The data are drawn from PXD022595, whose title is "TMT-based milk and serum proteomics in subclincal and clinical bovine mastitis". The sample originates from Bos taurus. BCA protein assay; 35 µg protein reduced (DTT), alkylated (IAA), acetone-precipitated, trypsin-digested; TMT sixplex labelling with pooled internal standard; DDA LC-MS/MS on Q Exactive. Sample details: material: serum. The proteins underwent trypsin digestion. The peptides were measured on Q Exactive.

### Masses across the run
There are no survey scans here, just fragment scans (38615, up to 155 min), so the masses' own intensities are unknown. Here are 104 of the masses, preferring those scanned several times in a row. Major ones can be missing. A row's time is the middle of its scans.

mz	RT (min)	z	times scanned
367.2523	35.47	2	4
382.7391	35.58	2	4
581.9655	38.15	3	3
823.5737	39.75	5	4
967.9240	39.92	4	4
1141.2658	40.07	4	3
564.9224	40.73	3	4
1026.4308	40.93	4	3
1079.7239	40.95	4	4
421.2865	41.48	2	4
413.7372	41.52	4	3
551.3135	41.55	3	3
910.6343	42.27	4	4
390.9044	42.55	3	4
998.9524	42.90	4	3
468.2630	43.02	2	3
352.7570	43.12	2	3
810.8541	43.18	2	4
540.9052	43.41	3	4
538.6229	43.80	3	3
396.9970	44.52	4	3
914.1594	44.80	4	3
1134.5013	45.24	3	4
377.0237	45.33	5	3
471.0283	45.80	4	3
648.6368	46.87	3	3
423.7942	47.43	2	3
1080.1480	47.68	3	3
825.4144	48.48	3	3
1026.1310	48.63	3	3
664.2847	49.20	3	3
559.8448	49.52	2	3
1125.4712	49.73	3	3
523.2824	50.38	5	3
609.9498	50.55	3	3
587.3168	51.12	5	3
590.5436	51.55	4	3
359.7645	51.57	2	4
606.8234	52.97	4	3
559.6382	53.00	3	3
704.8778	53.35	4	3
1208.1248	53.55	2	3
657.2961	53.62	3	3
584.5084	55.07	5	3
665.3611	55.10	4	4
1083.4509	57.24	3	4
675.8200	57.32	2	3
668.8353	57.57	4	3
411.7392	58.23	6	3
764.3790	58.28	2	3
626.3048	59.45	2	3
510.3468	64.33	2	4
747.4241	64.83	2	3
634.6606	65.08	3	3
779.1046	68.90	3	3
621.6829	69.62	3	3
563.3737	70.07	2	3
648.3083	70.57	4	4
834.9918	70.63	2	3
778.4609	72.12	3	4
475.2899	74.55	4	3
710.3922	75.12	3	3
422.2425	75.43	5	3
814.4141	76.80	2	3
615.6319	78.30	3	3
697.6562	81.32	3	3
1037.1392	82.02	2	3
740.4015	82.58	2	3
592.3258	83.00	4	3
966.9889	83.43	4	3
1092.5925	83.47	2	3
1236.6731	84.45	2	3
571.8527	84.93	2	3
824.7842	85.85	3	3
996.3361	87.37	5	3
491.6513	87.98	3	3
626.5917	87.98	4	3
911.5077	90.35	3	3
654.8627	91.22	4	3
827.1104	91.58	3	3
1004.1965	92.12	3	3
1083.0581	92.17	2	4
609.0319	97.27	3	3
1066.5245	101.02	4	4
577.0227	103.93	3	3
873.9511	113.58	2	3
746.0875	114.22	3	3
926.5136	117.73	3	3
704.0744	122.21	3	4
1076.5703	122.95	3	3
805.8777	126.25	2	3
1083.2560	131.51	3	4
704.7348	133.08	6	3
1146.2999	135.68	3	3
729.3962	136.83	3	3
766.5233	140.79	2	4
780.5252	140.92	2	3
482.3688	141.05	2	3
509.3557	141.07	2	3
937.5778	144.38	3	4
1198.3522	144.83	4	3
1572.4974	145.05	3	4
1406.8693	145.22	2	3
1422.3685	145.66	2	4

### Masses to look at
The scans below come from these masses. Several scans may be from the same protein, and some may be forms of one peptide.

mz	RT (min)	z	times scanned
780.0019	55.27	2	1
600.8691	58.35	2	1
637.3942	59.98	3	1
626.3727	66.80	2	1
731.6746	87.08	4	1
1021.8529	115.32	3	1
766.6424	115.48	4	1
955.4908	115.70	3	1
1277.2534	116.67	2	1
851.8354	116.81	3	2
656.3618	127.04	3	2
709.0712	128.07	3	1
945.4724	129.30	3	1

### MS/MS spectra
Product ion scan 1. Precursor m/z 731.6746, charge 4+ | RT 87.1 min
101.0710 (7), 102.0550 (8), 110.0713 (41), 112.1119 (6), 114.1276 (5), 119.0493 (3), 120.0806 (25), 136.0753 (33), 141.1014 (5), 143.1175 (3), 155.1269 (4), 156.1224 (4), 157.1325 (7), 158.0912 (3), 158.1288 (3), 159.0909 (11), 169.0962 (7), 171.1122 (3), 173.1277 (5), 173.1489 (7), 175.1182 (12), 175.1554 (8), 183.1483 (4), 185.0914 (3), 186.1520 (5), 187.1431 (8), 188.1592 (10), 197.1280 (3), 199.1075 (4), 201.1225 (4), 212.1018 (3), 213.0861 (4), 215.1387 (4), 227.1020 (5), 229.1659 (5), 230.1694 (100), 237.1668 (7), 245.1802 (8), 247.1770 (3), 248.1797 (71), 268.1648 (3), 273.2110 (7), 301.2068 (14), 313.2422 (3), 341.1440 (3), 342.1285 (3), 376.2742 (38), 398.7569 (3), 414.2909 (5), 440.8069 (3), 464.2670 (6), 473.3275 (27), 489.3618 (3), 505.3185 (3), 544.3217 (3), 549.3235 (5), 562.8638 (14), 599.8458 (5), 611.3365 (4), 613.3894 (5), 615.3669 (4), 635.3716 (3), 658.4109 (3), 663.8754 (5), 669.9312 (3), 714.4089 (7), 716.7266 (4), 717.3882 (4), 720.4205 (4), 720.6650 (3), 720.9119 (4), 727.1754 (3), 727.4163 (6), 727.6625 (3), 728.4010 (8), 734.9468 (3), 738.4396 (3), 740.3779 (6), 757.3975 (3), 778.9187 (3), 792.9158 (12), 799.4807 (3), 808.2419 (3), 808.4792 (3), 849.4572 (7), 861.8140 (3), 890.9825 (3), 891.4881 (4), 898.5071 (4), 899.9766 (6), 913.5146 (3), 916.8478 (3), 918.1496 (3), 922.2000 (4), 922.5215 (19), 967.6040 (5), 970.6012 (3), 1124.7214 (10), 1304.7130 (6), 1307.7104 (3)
Fragment matches:
376.27,y1 +K[+229.1629]
245.18,y2³⁺ +K[+229.1629]
440.81,y3²⁺ +F
1124.72,y5 +PF
562.86,y5²⁺
613.39,y6²⁺ +T
669.93,y7²⁺ +L
913.51,y11²⁺
301.21,b1 +[+229.1629]-A
464.27,b2 +Y
611.34,b3 +F
740.38,b4 +E
549.32,b5²⁺ +K[+229.1629]
599.85,b6²⁺ +T
663.88,b7²⁺ +Q
728.40,b8²⁺ +E
792.92,b9²⁺ +E
849.46,b10²⁺ +L
899.98,b11²⁺ +T
890.98,b11-H2O²⁺
273.21,a1
727.18,p-NH3⁴⁺
101.07,imm Q
102.06,imm E
120.08,imm F
136.08,imm Y
230.17,intact tag
891.49,b11-H2O²⁺ 13C
Best candidate: [+229.1629]-AYFEK[+229.1629]TQEELTPFFK[+229.1629]K[+229.1629] picked at isotope +1
ID confidence: very strong
Source protein: Apolipoprotein A-II (APOA2, P81644)

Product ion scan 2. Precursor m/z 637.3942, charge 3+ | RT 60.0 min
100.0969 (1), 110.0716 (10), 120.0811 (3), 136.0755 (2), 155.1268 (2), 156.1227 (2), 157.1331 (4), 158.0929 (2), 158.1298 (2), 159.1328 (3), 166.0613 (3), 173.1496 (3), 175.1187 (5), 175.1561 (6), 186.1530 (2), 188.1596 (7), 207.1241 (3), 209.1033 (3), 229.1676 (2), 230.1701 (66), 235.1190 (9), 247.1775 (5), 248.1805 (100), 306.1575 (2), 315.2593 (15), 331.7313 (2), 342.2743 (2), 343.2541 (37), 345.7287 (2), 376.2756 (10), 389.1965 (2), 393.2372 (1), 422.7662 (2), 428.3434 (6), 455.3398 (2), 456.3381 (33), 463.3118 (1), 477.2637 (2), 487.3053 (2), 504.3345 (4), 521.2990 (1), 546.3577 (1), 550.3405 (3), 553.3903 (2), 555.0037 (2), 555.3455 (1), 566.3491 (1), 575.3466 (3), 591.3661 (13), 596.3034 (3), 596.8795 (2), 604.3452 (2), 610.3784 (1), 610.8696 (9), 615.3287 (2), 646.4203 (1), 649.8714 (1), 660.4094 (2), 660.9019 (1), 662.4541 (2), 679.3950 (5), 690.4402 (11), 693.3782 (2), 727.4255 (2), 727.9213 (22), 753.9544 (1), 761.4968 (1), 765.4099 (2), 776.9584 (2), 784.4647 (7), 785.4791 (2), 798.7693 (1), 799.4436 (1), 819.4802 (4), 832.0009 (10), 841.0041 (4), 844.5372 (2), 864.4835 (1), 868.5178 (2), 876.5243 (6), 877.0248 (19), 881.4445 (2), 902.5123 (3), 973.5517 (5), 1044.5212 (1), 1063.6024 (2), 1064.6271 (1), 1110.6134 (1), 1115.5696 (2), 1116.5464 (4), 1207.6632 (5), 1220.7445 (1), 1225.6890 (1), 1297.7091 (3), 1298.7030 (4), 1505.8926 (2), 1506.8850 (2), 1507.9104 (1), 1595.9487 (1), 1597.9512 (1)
Fragment matches: no ion series assigned
Best candidate: not identified

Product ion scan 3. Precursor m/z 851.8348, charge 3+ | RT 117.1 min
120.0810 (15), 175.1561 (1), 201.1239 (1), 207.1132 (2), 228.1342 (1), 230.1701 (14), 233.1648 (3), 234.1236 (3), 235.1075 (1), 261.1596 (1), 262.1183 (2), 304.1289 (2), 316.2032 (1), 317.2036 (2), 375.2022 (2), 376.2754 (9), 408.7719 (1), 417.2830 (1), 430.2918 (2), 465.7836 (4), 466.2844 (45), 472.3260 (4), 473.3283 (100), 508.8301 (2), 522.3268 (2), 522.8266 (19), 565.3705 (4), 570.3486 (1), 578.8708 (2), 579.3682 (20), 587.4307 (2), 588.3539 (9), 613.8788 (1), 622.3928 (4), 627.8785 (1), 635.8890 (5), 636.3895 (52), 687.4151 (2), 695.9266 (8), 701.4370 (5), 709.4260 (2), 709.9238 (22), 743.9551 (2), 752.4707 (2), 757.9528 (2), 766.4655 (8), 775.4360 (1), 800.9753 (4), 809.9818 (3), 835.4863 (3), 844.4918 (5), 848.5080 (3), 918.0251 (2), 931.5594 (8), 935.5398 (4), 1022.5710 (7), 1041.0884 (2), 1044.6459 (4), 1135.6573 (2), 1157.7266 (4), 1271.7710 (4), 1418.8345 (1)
Fragment matches:
376.28,y1 +K[+229.1629]
473.33,y2 +P
588.35,y3 +D
701.44,y4 +I
848.51,y5 +F
935.54,y6 +S
1022.57,y7 +S
1135.66,y8 +L
587.43,b1 +[+229.1629]-K[+229.1629]
408.77,b4²⁺ +AGT
931.56,b5 +D
466.28,b5²⁺
1044.65,b6 +L
522.83,b6²⁺
1157.73,b7 +L
579.37,b7²⁺
1271.77,b8 +N
636.39,b8²⁺
1418.83,b9 +F
709.92,b9²⁺
766.47,b10²⁺ +L
809.98,b11²⁺ +S
1041.09,b15²⁺
570.35,y3-H2O
627.88,b8-NH3²⁺
757.95,b10-NH3²⁺
800.98,b11-H2O²⁺
844.49,b12-H2O²⁺
918.03,b13-H2O²⁺
201.12,int. LS
207.11,int. SF-CO
228.13,int. LN
233.16,int. FL-CO
234.12,int. NF-CO
235.11,int. SF
261.16,int. FL
262.12,int. NF
375.20,int. LNF
120.08,imm F
230.17,intact tag
Best candidate: [+229.1629]-K[+229.1629]AGTDLLNFLSSFIDPK[+229.1629]
ID confidence: very strong
Source protein: Apolipoprotein A-II (APOA2, P81644)

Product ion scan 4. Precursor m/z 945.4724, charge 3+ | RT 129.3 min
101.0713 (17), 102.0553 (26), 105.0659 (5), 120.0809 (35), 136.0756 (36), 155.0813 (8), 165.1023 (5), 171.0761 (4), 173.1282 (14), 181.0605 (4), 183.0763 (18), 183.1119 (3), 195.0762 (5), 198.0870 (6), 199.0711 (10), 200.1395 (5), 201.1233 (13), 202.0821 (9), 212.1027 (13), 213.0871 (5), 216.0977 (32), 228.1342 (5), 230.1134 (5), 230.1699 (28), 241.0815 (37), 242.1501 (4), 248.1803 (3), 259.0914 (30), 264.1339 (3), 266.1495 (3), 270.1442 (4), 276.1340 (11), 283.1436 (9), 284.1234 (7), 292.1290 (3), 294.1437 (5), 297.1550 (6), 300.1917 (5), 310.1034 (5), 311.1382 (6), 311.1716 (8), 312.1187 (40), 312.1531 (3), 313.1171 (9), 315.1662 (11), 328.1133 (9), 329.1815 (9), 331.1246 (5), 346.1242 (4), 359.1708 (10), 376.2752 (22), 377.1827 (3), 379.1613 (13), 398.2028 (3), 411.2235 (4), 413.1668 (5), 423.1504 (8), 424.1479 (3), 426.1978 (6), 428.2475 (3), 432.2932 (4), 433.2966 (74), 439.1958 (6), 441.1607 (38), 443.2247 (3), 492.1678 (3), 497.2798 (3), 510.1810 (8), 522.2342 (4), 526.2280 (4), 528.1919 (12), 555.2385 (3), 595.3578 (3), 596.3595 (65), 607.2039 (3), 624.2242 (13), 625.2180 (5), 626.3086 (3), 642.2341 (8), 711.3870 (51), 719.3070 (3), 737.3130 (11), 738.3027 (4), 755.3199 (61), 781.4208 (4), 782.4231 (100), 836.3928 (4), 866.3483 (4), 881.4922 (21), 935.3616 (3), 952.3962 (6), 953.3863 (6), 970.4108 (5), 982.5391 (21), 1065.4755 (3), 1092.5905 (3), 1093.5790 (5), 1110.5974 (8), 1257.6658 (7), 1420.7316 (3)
Fragment matches: no ion series assigned
Best candidate: unassigned

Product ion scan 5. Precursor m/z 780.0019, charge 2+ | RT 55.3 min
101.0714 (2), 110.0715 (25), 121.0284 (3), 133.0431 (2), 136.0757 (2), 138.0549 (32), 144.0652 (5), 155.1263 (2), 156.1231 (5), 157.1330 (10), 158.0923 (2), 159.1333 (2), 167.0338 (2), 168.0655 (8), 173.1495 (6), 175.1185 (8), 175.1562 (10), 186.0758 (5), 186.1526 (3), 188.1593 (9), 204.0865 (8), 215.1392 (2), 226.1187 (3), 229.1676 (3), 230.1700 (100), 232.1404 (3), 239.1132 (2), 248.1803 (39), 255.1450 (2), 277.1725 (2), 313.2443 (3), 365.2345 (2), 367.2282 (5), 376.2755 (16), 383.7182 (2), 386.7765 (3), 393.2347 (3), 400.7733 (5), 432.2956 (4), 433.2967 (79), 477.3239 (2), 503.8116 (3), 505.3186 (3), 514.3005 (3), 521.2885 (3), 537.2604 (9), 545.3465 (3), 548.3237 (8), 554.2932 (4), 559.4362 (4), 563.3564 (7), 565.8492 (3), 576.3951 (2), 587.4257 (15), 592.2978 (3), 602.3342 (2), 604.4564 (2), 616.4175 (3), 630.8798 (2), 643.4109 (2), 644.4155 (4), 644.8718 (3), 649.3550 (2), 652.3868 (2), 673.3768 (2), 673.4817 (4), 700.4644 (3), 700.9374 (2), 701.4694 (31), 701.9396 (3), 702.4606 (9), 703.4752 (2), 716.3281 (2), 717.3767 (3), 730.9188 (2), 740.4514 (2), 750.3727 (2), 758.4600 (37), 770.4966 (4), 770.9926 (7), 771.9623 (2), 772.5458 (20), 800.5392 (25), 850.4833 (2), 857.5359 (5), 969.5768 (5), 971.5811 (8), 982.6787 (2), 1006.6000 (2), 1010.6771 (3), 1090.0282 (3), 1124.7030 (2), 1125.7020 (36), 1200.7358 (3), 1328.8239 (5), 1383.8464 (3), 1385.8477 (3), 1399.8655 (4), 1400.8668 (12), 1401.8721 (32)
Fragment matches:
376.28,y1 +K[+229.1629]
433.30,y2 +G
548.32,y3 +D
758.46,y5 +PI
857.54,y6 +V
587.43,b1 +[+229.1629]-K[+229.1629]
701.47,b2 +N
800.54,b3 +V
1010.68,b5 +PI
1125.70,b6 +D
563.36,b6²⁺
740.45,y5-H2O
559.44,a1
673.48,a2
772.55,a3
982.68,a5
770.50,p-H2O²⁺
770.99,p-NH3²⁺
230.17,intact tag
Best candidate: [+229.1629]-K[+229.1629]NVPIDGK[+229.1629] picked at isotope +1
ID confidence: very strong
Source protein: Complement component C8 beta chain (C8B, A0AAA9TJ14)

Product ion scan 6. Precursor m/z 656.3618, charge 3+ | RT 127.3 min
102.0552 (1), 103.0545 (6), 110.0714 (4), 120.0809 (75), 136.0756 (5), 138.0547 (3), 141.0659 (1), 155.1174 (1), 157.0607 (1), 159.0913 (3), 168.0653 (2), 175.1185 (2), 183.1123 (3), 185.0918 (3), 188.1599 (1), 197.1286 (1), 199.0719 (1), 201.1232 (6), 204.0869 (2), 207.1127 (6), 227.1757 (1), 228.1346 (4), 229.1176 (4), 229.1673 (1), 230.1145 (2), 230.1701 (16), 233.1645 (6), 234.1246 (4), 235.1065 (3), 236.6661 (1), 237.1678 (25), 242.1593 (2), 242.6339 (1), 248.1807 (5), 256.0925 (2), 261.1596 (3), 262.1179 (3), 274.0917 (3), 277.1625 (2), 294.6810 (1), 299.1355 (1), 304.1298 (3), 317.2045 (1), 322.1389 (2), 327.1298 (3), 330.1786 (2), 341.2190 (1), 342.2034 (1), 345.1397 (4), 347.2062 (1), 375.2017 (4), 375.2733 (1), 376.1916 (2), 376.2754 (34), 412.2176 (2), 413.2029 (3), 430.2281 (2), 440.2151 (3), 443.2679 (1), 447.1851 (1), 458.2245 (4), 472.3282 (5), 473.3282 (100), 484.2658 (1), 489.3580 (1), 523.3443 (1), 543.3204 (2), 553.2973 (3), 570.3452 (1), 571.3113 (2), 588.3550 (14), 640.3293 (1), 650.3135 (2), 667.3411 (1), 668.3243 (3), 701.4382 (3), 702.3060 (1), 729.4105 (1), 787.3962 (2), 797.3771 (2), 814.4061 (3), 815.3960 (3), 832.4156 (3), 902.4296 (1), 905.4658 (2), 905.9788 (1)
Relative to scan 3, the neutral mass is about 586.42 Da lighter. The peaks in common include that scan's y1, y2, y3 and y4. Shifted by that mass: scan 3's b5 to 345.14 (b4 here), b6 to 458.22 (b5 here), b7 to 571.31 (b6 here), b9 to 832.42 (b8 here).
Fragment matches:
376.28,y1 +K[+229.1629]
473.33,y2 +P
237.17,y2²⁺
588.36,y3 +D
294.68,y3²⁺
701.44,y4 +I
230.11,b3 +AGT
345.14,b4 +D
458.22,b5 +L
571.31,b6 +L
832.42,b8 +NF
570.35,y3-H2O
327.13,b4-H2O
440.22,b5-H2O
553.30,b6-H2O
667.34,b7-H2O
668.32,b7-NH3
814.41,b8-H2O
815.40,b8-NH3
430.23,a5
183.11,int. LS-H2O
201.12,int. LS
207.11,int. SF-CO
227.18,int. LL
228.13,int. LN
229.12,int. DL
233.16,int. FL-CO
234.12,int. NF-CO
235.11,int. SF
261.16,int. FL
262.12,int. NF
304.13,int. SSF-H2O
322.14,int. SSF
341.22,int. LLN
342.20,int. DLL
375.20,int. LNF
120.08,imm F
230.17,intact tag
Best candidate: AGTDLLNFLSSFIDPK[+229.1629]
ID confidence: very strong
Source protein: Apolipoprotein A-II (APOA2, P81644)

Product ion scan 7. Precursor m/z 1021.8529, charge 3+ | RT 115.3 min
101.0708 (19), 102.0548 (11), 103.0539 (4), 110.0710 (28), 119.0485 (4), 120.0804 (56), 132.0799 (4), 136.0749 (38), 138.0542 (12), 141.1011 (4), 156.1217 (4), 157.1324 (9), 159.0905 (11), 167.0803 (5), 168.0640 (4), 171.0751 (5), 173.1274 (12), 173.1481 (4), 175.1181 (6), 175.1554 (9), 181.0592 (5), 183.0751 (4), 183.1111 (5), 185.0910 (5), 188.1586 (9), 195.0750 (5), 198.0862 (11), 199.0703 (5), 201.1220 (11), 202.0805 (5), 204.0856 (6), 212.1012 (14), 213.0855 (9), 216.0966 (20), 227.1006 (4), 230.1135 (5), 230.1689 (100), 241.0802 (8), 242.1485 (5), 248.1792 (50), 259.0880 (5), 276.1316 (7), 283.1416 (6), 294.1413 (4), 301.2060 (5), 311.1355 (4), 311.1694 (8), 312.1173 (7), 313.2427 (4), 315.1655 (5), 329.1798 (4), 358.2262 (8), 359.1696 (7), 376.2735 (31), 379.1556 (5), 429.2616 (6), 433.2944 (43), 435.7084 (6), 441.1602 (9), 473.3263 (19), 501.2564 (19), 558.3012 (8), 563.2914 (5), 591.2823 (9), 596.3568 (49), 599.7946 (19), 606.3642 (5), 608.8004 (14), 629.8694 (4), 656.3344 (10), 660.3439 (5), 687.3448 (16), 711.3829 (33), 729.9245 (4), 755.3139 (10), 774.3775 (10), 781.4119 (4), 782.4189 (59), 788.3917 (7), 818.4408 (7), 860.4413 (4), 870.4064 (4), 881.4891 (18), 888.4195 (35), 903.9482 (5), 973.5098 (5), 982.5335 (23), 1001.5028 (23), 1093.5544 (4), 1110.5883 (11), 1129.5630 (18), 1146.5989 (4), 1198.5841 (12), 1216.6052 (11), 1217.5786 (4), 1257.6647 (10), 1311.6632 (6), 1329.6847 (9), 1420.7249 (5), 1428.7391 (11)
Fragment matches:
376.27,y1 +K[+229.1629]
433.29,y2 +G
596.36,y3 +Y
711.38,y4 +D
782.42,y5 +A
881.49,y6 +V
982.53,y7 +T
1110.59,y8 +Q
1257.66,y9 +F
1420.72,y10 +Y
358.23,b1 +[+229.1629]-Q
429.26,b2 +A
558.30,b3 +E
687.34,b4 +E
774.38,b5 +S
888.42,b6 +N
1001.50,b7 +L
1129.56,b8 +Q
1216.61,b9 +S
1329.68,b10 +L
1428.74,b11 +V
1093.55,y8-NH3
870.41,b6-H2O
1198.58,b9-H2O
1311.66,b10-H2O
973.51,a7
173.13,int. SL-CO
183.11,int. SL-H2O
198.09,int. QS-H2O
201.12,int. SL
202.08,int. SN
212.10,int. QT-H2O
216.10,int. QS
230.11,int. QT
242.15,int. LQ
276.13,int. FQ
283.14,int. YF-CO
311.14,int. YF
311.17,int. LQS-H2O
315.17,int. SNL
329.18,int. LQS
379.16,int. SQY
101.07,imm Q
102.05,imm E
120.08,imm F
136.07,imm Y
230.17,intact tag
Best candidate: [+229.1629]-QAEESNLQSLVSQYFQTVADYGK[+229.1629]
ID confidence: strong
Source protein: Apolipoprotein A-II (APOA2, P81644)

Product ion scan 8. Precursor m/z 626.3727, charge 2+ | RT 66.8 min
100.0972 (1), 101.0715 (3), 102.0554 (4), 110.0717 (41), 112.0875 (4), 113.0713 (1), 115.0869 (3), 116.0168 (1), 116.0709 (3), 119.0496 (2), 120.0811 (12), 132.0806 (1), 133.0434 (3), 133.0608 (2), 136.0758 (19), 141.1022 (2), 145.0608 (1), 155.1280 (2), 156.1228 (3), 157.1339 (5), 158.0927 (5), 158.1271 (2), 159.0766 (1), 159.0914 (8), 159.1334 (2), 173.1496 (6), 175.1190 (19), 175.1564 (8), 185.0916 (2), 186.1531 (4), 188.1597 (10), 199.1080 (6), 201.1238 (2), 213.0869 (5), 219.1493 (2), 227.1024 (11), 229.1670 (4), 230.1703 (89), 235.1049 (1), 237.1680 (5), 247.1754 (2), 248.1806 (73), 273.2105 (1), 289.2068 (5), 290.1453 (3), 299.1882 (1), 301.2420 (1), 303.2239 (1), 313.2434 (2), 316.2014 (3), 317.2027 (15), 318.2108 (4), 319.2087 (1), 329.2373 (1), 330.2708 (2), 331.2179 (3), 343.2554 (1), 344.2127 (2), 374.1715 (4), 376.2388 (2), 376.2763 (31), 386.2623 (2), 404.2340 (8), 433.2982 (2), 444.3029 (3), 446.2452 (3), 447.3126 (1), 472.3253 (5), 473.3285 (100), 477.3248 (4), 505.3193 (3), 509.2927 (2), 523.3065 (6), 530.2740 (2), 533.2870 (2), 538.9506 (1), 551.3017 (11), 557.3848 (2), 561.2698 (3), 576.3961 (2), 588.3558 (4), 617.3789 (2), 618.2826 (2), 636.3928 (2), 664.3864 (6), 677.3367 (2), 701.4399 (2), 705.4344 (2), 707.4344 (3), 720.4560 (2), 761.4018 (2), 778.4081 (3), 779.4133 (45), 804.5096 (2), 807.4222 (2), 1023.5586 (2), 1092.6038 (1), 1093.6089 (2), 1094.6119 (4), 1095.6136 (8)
Against scan 6, this peptide measures about 715.33 Da lighter. Recurring here: scan 6's y1, y2, y3 and y4.
Fragment matches:
376.28,y1 +K[+229.1629]
473.33,y2 +P
588.36,y3 +D
701.44,y4 +I
317.20,b1 +[+229.1629]-S
404.23,b2 +S
551.30,b3 +F
664.39,b4 +I
779.41,b5 +D
533.29,b3-H2O
761.40,b5-H2O
289.21,a1
376.24,a2
523.31,a3
636.39,a4
120.08,imm F
230.17,intact tag
Best candidate: [+229.1629]-SSFIDPK[+229.1629]
ID confidence: very strong
Source protein: Apolipoprotein A-II (APOA2, P81644)

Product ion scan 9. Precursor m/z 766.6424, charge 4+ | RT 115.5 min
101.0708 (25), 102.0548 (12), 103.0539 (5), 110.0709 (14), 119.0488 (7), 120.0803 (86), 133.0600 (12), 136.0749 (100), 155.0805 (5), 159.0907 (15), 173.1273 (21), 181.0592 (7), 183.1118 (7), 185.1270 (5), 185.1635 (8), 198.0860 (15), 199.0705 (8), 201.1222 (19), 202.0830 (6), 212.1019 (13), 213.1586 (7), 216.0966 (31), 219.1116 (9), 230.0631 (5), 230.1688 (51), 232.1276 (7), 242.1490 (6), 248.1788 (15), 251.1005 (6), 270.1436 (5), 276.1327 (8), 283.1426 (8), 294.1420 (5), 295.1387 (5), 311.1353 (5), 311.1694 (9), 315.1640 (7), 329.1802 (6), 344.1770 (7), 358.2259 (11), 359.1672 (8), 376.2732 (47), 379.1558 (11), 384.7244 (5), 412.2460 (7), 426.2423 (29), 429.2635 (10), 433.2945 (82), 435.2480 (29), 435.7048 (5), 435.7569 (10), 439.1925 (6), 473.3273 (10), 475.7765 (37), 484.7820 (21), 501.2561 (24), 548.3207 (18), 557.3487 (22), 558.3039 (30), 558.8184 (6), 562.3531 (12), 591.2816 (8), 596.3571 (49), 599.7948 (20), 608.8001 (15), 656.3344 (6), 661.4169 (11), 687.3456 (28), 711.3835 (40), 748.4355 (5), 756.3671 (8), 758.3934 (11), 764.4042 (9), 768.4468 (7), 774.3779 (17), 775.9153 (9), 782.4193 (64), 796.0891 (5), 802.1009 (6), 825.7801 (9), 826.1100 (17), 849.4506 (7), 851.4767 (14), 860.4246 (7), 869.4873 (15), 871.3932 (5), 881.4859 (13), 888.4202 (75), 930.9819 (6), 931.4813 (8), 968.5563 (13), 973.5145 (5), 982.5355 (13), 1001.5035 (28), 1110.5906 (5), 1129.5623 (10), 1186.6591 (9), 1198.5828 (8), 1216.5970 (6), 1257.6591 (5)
Same neutral mass as scan 7, at another charge and at about the same time. Shared peaks include that scan's y2, y3, y4, y5, y6, y7, y8 and y9.
Fragment matches:
376.27,y1 +K[+229.1629]
433.29,y2 +G
596.36,y3 +Y
711.38,y4 +D
782.42,y5 +A
881.49,y6 +V
982.54,y7 +T
1110.59,y8 +Q
1257.66,y9 +F
358.23,b1 +[+229.1629]-Q
429.26,b2 +A
558.30,b3 +E
687.35,b4 +E
774.38,b5 +S
888.42,b6 +N
1001.50,b7 +L
1129.56,b8 +Q
1216.60,b9 +S
764.40,y5-H2O
756.37,b5-H2O
871.39,b6-NH3
1198.58,b9-H2O
860.42,a6
973.51,a7
173.13,int. SL-CO
183.11,int. SL-H2O
185.16,int. LV-CO
198.09,int. QS-H2O
201.12,int. SL
202.08,int. SN
213.16,int. LV
216.10,int. QS
242.15,int. LQ
276.13,int. FQ
283.14,int. YF-CO
311.14,int. YF
311.17,int. LQS-H2O
315.16,int. SNL
329.18,int. LQS
379.16,int. SQY
439.19,int. QYF
101.07,imm Q
102.05,imm E
120.08,imm F
136.07,imm Y
230.17,intact tag
Best candidate: [+229.1629]-QAEESNLQSLVSQYFQTVADYGK[+229.1629]
ID confidence: strong
Source protein: Apolipoprotein A-II (APOA2, P81644)

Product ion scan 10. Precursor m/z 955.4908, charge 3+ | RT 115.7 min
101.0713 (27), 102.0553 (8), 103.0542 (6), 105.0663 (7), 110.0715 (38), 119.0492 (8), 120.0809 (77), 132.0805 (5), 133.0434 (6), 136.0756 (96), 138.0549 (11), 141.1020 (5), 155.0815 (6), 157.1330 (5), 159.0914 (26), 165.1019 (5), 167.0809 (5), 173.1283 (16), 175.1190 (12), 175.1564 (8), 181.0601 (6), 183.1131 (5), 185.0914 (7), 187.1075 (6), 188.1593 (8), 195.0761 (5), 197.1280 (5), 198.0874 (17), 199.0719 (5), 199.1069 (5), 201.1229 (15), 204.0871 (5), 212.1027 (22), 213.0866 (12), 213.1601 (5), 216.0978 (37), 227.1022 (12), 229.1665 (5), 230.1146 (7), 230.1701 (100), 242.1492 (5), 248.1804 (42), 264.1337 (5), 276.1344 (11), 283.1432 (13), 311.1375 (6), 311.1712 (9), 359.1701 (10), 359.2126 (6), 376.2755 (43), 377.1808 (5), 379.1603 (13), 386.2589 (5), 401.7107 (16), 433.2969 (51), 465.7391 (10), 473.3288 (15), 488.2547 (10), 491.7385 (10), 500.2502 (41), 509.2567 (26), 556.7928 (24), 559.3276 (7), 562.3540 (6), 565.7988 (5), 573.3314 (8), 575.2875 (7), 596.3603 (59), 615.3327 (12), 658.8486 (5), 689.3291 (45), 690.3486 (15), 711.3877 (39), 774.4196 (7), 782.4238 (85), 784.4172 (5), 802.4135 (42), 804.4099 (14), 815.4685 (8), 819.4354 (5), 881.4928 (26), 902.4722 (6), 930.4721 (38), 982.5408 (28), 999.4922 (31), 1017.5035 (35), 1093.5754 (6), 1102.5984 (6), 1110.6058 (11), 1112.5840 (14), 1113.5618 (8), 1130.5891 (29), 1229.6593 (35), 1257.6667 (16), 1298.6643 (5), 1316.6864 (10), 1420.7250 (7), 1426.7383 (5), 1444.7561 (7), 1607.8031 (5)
Compared with scan 7, this peptide measures about 199.09 Da lighter. The peaks in common include scan 7's y3, y4, y5, y6, y7, y8, y9 and y10. Moved by the same mass: scan 7's b3 to 359.21 (b1 here), b4 to 488.25 (b2 here), b5 to 575.29 (b3 here), b6 to 689.33 (b4 here), b7 to 802.41 (b5 here).
Fragment matches:
376.28,y1 +K[+229.1629]
433.30,y2 +G
596.36,y3 +Y
711.39,y4 +D
782.42,y5 +A
881.49,y6 +V
982.54,y7 +T
1110.61,y8 +Q
1257.67,y9 +F
1420.73,y10 +Y
359.21,b1 +[+229.1629]-E
488.25,b2 +E
575.29,b3 +S
689.33,b4 +N
802.41,b5 +L
930.47,b6 +Q
1017.50,b7 +S
1130.59,b8 +L
1229.66,b9 +V
1316.69,b10 +S
1444.76,b11 +Q
1607.80,b12 +Y
1093.58,y8-NH3
999.49,b7-H2O
1112.58,b8-H2O
1113.56,b8-NH3
1426.74,b11-H2O
774.42,a5
902.47,a6
1102.60,a8
173.13,int. SL-CO
183.11,int. SL-H2O
187.11,int. VS
198.09,int. QS-H2O
201.12,int. SL
212.10,int. QT-H2O
213.16,int. LV
216.10,int. QS
230.11,int. QT
242.15,int. LQ
276.13,int. FQ
283.14,int. YF-CO
311.14,int. YF
359.17,int. FQT-H2O
377.18,int. FQT
379.16,int. SQY
101.07,imm Q
102.06,imm E
120.08,imm F
136.08,imm Y
230.17,intact tag
Best candidate: [+229.1629]-EESNLQSLVSQYFQTVADYGK[+229.1629]
ID confidence: very strong
Source protein: Apolipoprotein A-II (APOA2, P81644)

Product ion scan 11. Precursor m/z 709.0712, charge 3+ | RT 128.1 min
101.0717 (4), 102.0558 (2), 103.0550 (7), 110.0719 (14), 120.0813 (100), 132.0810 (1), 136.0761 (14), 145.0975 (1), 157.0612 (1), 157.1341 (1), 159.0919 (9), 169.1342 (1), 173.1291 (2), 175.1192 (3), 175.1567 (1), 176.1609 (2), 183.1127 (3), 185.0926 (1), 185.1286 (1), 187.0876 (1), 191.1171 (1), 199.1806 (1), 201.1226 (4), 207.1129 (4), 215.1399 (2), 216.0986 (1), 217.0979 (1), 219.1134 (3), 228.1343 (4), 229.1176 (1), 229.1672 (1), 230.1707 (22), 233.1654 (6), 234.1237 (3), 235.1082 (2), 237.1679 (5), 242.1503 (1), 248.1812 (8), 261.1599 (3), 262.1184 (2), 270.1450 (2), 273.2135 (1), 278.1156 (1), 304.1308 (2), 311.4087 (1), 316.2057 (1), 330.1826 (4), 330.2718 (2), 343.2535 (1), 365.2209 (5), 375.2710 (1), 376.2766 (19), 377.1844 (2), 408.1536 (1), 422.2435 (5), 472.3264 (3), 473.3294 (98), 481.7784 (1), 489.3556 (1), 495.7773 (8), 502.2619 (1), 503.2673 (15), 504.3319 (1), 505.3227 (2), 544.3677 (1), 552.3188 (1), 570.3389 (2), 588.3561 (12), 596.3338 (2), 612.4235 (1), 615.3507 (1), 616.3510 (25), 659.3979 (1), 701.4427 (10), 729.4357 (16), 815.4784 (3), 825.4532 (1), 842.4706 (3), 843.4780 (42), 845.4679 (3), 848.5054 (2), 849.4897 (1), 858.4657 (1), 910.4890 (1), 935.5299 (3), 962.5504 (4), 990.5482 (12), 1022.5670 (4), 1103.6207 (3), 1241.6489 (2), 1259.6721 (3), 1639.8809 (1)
Against scan 6, the neutral mass is about 158.13 Da heavier. Shared peaks include that scan's y1, y2, y2²⁺, y3 and y4. Moved by the same mass: that scan's b4 to 503.27 (b3 here), b5 to 616.35 (b4 here), b6 to 729.44 (b5 here), b8 to 990.55 (b7 here).
Fragment matches:
376.28,y1 +K[+229.1629]
473.33,y2 +P
237.17,y2²⁺
588.36,y3 +D
701.44,y4 +I
848.51,y5 +F
1022.57,y7 +SS
503.27,b3 +[+229.1629]-GTD
616.35,b4 +L
729.44,b5 +L
843.48,b6 +N
990.55,b7 +F
1103.62,b8 +L
815.48,a6
962.55,a7
173.13,int. LS-CO
183.11,int. LS-H2O
201.12,int. LS
207.11,int. SF-CO
217.10,int. SF-H2O
228.13,int. LN
229.12,int. DL
233.17,int. FL-CO
234.12,int. NF-CO
235.11,int. SF
261.16,int. FL
262.12,int. NF
120.08,imm F
230.17,intact tag
Best candidate: [+229.1629]-GTDLLNFLSSFIDPK[+229.1629]
ID confidence: very strong
Source protein: Apolipoprotein A-II (APOA2, P81644)

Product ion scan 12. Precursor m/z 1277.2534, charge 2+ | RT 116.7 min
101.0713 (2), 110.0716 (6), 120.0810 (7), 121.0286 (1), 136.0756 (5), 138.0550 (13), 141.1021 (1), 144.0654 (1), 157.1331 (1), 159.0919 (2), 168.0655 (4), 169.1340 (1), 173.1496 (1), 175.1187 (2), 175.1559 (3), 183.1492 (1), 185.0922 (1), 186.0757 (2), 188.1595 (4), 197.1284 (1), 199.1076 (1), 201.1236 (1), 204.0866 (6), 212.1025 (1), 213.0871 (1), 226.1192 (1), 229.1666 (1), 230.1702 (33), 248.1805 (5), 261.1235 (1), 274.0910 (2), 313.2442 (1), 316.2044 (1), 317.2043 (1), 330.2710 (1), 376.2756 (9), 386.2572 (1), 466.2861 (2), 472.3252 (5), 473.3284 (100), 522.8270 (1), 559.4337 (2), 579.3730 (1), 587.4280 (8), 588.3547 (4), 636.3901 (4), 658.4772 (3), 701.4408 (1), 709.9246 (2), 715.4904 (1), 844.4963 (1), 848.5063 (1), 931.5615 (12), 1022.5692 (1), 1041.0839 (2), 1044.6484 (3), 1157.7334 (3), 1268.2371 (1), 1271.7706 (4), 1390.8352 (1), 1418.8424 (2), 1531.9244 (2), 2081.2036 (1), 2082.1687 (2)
The same neutral mass as scan 3, at another charge and at about the same time. Recurring here: scan 3's b9²⁺, b15²⁺, y1, y2, y3, y4, y5 and y7.
Fragment matches:
376.28,y1 +K[+229.1629]
473.33,y2 +P
588.35,y3 +D
701.44,y4 +I
848.51,y5 +F
1022.57,y7 +SS
587.43,b1 +[+229.1629]-K[+229.1629]
715.49,b3 +AG
931.56,b5 +TD
1044.65,b6 +L
1157.73,b7 +L
1271.77,b8 +N
636.39,b8²⁺
1418.84,b9 +F
709.92,b9²⁺
1531.92,b10 +L
1041.08,b15²⁺
844.50,b12-H2O²⁺
559.43,a1
1268.24,p-H2O²⁺
185.09,int. DP-CO
201.12,int. LS
213.09,int. DP
120.08,imm F
230.17,intact tag
Best candidate: [+229.1629]-K[+229.1629]AGTDLLNFLSSFIDPK[+229.1629]
ID confidence: very strong
Source protein: Apolipoprotein A-II (APOA2, P81644)

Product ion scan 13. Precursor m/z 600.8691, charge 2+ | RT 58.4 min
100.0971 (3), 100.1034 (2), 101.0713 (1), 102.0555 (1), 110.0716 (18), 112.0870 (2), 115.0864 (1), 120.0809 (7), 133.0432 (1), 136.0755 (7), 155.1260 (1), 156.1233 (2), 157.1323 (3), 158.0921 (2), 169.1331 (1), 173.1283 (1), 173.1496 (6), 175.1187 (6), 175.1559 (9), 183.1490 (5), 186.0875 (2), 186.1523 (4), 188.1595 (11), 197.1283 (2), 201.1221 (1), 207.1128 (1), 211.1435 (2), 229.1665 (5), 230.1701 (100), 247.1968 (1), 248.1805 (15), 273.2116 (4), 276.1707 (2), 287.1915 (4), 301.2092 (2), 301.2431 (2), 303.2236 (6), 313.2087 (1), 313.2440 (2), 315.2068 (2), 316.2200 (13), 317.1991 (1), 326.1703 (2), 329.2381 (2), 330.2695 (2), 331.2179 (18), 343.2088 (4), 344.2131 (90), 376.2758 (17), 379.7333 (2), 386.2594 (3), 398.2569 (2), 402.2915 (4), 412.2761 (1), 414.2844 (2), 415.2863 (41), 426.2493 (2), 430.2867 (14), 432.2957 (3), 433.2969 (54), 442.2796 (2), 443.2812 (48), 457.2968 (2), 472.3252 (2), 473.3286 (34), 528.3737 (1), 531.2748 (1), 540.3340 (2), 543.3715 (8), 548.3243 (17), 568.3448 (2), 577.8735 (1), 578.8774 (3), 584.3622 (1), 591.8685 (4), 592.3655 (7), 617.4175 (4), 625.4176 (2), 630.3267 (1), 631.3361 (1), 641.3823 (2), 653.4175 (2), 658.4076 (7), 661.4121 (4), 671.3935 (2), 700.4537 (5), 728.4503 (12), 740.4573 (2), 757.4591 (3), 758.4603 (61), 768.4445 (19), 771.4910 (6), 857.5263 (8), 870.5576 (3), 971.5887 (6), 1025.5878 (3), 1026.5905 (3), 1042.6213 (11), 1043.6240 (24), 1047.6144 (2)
Fragment matches:
376.28,y1 +K[+229.1629]
433.30,y2 +G
548.32,y3 +D
661.41,y4 +I
758.46,y5 +P
379.73,y5²⁺
857.53,y6 +V
344.21,b1 +[+229.1629]-N
443.28,b2 +V
540.33,b3 +P
653.42,b4 +I
768.44,b5 +D
316.22,a1
415.29,a2
591.87,p-H2O²⁺
169.13,int. VP-CO
183.15,int. PI-CO
197.13,int. VP
211.14,int. PI
326.17,int. PID
230.17,intact tag
Best candidate: [+229.1629]-NVPIDGK[+229.1629]
ID confidence: very strong
Source protein: Complement component C8 beta chain (C8B, A0AAA9TJ14)

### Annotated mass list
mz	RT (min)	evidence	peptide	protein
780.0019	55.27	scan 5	[+229.1629]-K[+229.1629]NVPIDGK[+229.1629] picked at isotope +1	C8B
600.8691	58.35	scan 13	[+229.1629]-NVPIDGK[+229.1629]	C8B
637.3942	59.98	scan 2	no label	-
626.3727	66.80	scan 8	[+229.1629]-SSFIDPK[+229.1629]	APOA2
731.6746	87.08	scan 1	[+229.1629]-AYFEK[+229.1629]TQEELTPFFK[+229.1629]K[+229.1629] picked at isotope +1	APOA2
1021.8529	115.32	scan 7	[+229.1629]-QAEESNLQSLVSQYFQTVADYGK[+229.1629]	APOA2
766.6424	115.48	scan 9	[+229.1629]-QAEESNLQSLVSQYFQTVADYGK[+229.1629]	APOA2
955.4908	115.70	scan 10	[+229.1629]-EESNLQSLVSQYFQTVADYGK[+229.1629]	APOA2
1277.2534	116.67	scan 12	[+229.1629]-K[+229.1629]AGTDLLNFLSSFIDPK[+229.1629]	APOA2
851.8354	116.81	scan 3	[+229.1629]-K[+229.1629]AGTDLLNFLSSFIDPK[+229.1629]	APOA2
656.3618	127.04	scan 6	AGTDLLNFLSSFIDPK[+229.1629]	APOA2
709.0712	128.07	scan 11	[+229.1629]-GTDLLNFLSSFIDPK[+229.1629]	APOA2
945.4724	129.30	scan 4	no label	-

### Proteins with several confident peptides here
- Scans 1, 3, 6, 7, 8, 9, 10, 11 and 12: 7 peptides of Apolipoprotein A-II (APOA2, P81644). These scans cover residues 24-46 and 63-94 of its 100 residues.
- Scans 5 and 13: 2 peptides of Complement component C8 beta chain (C8B, A0AAA9TJ14). These scans cover residues 540-547 of its 590 residues.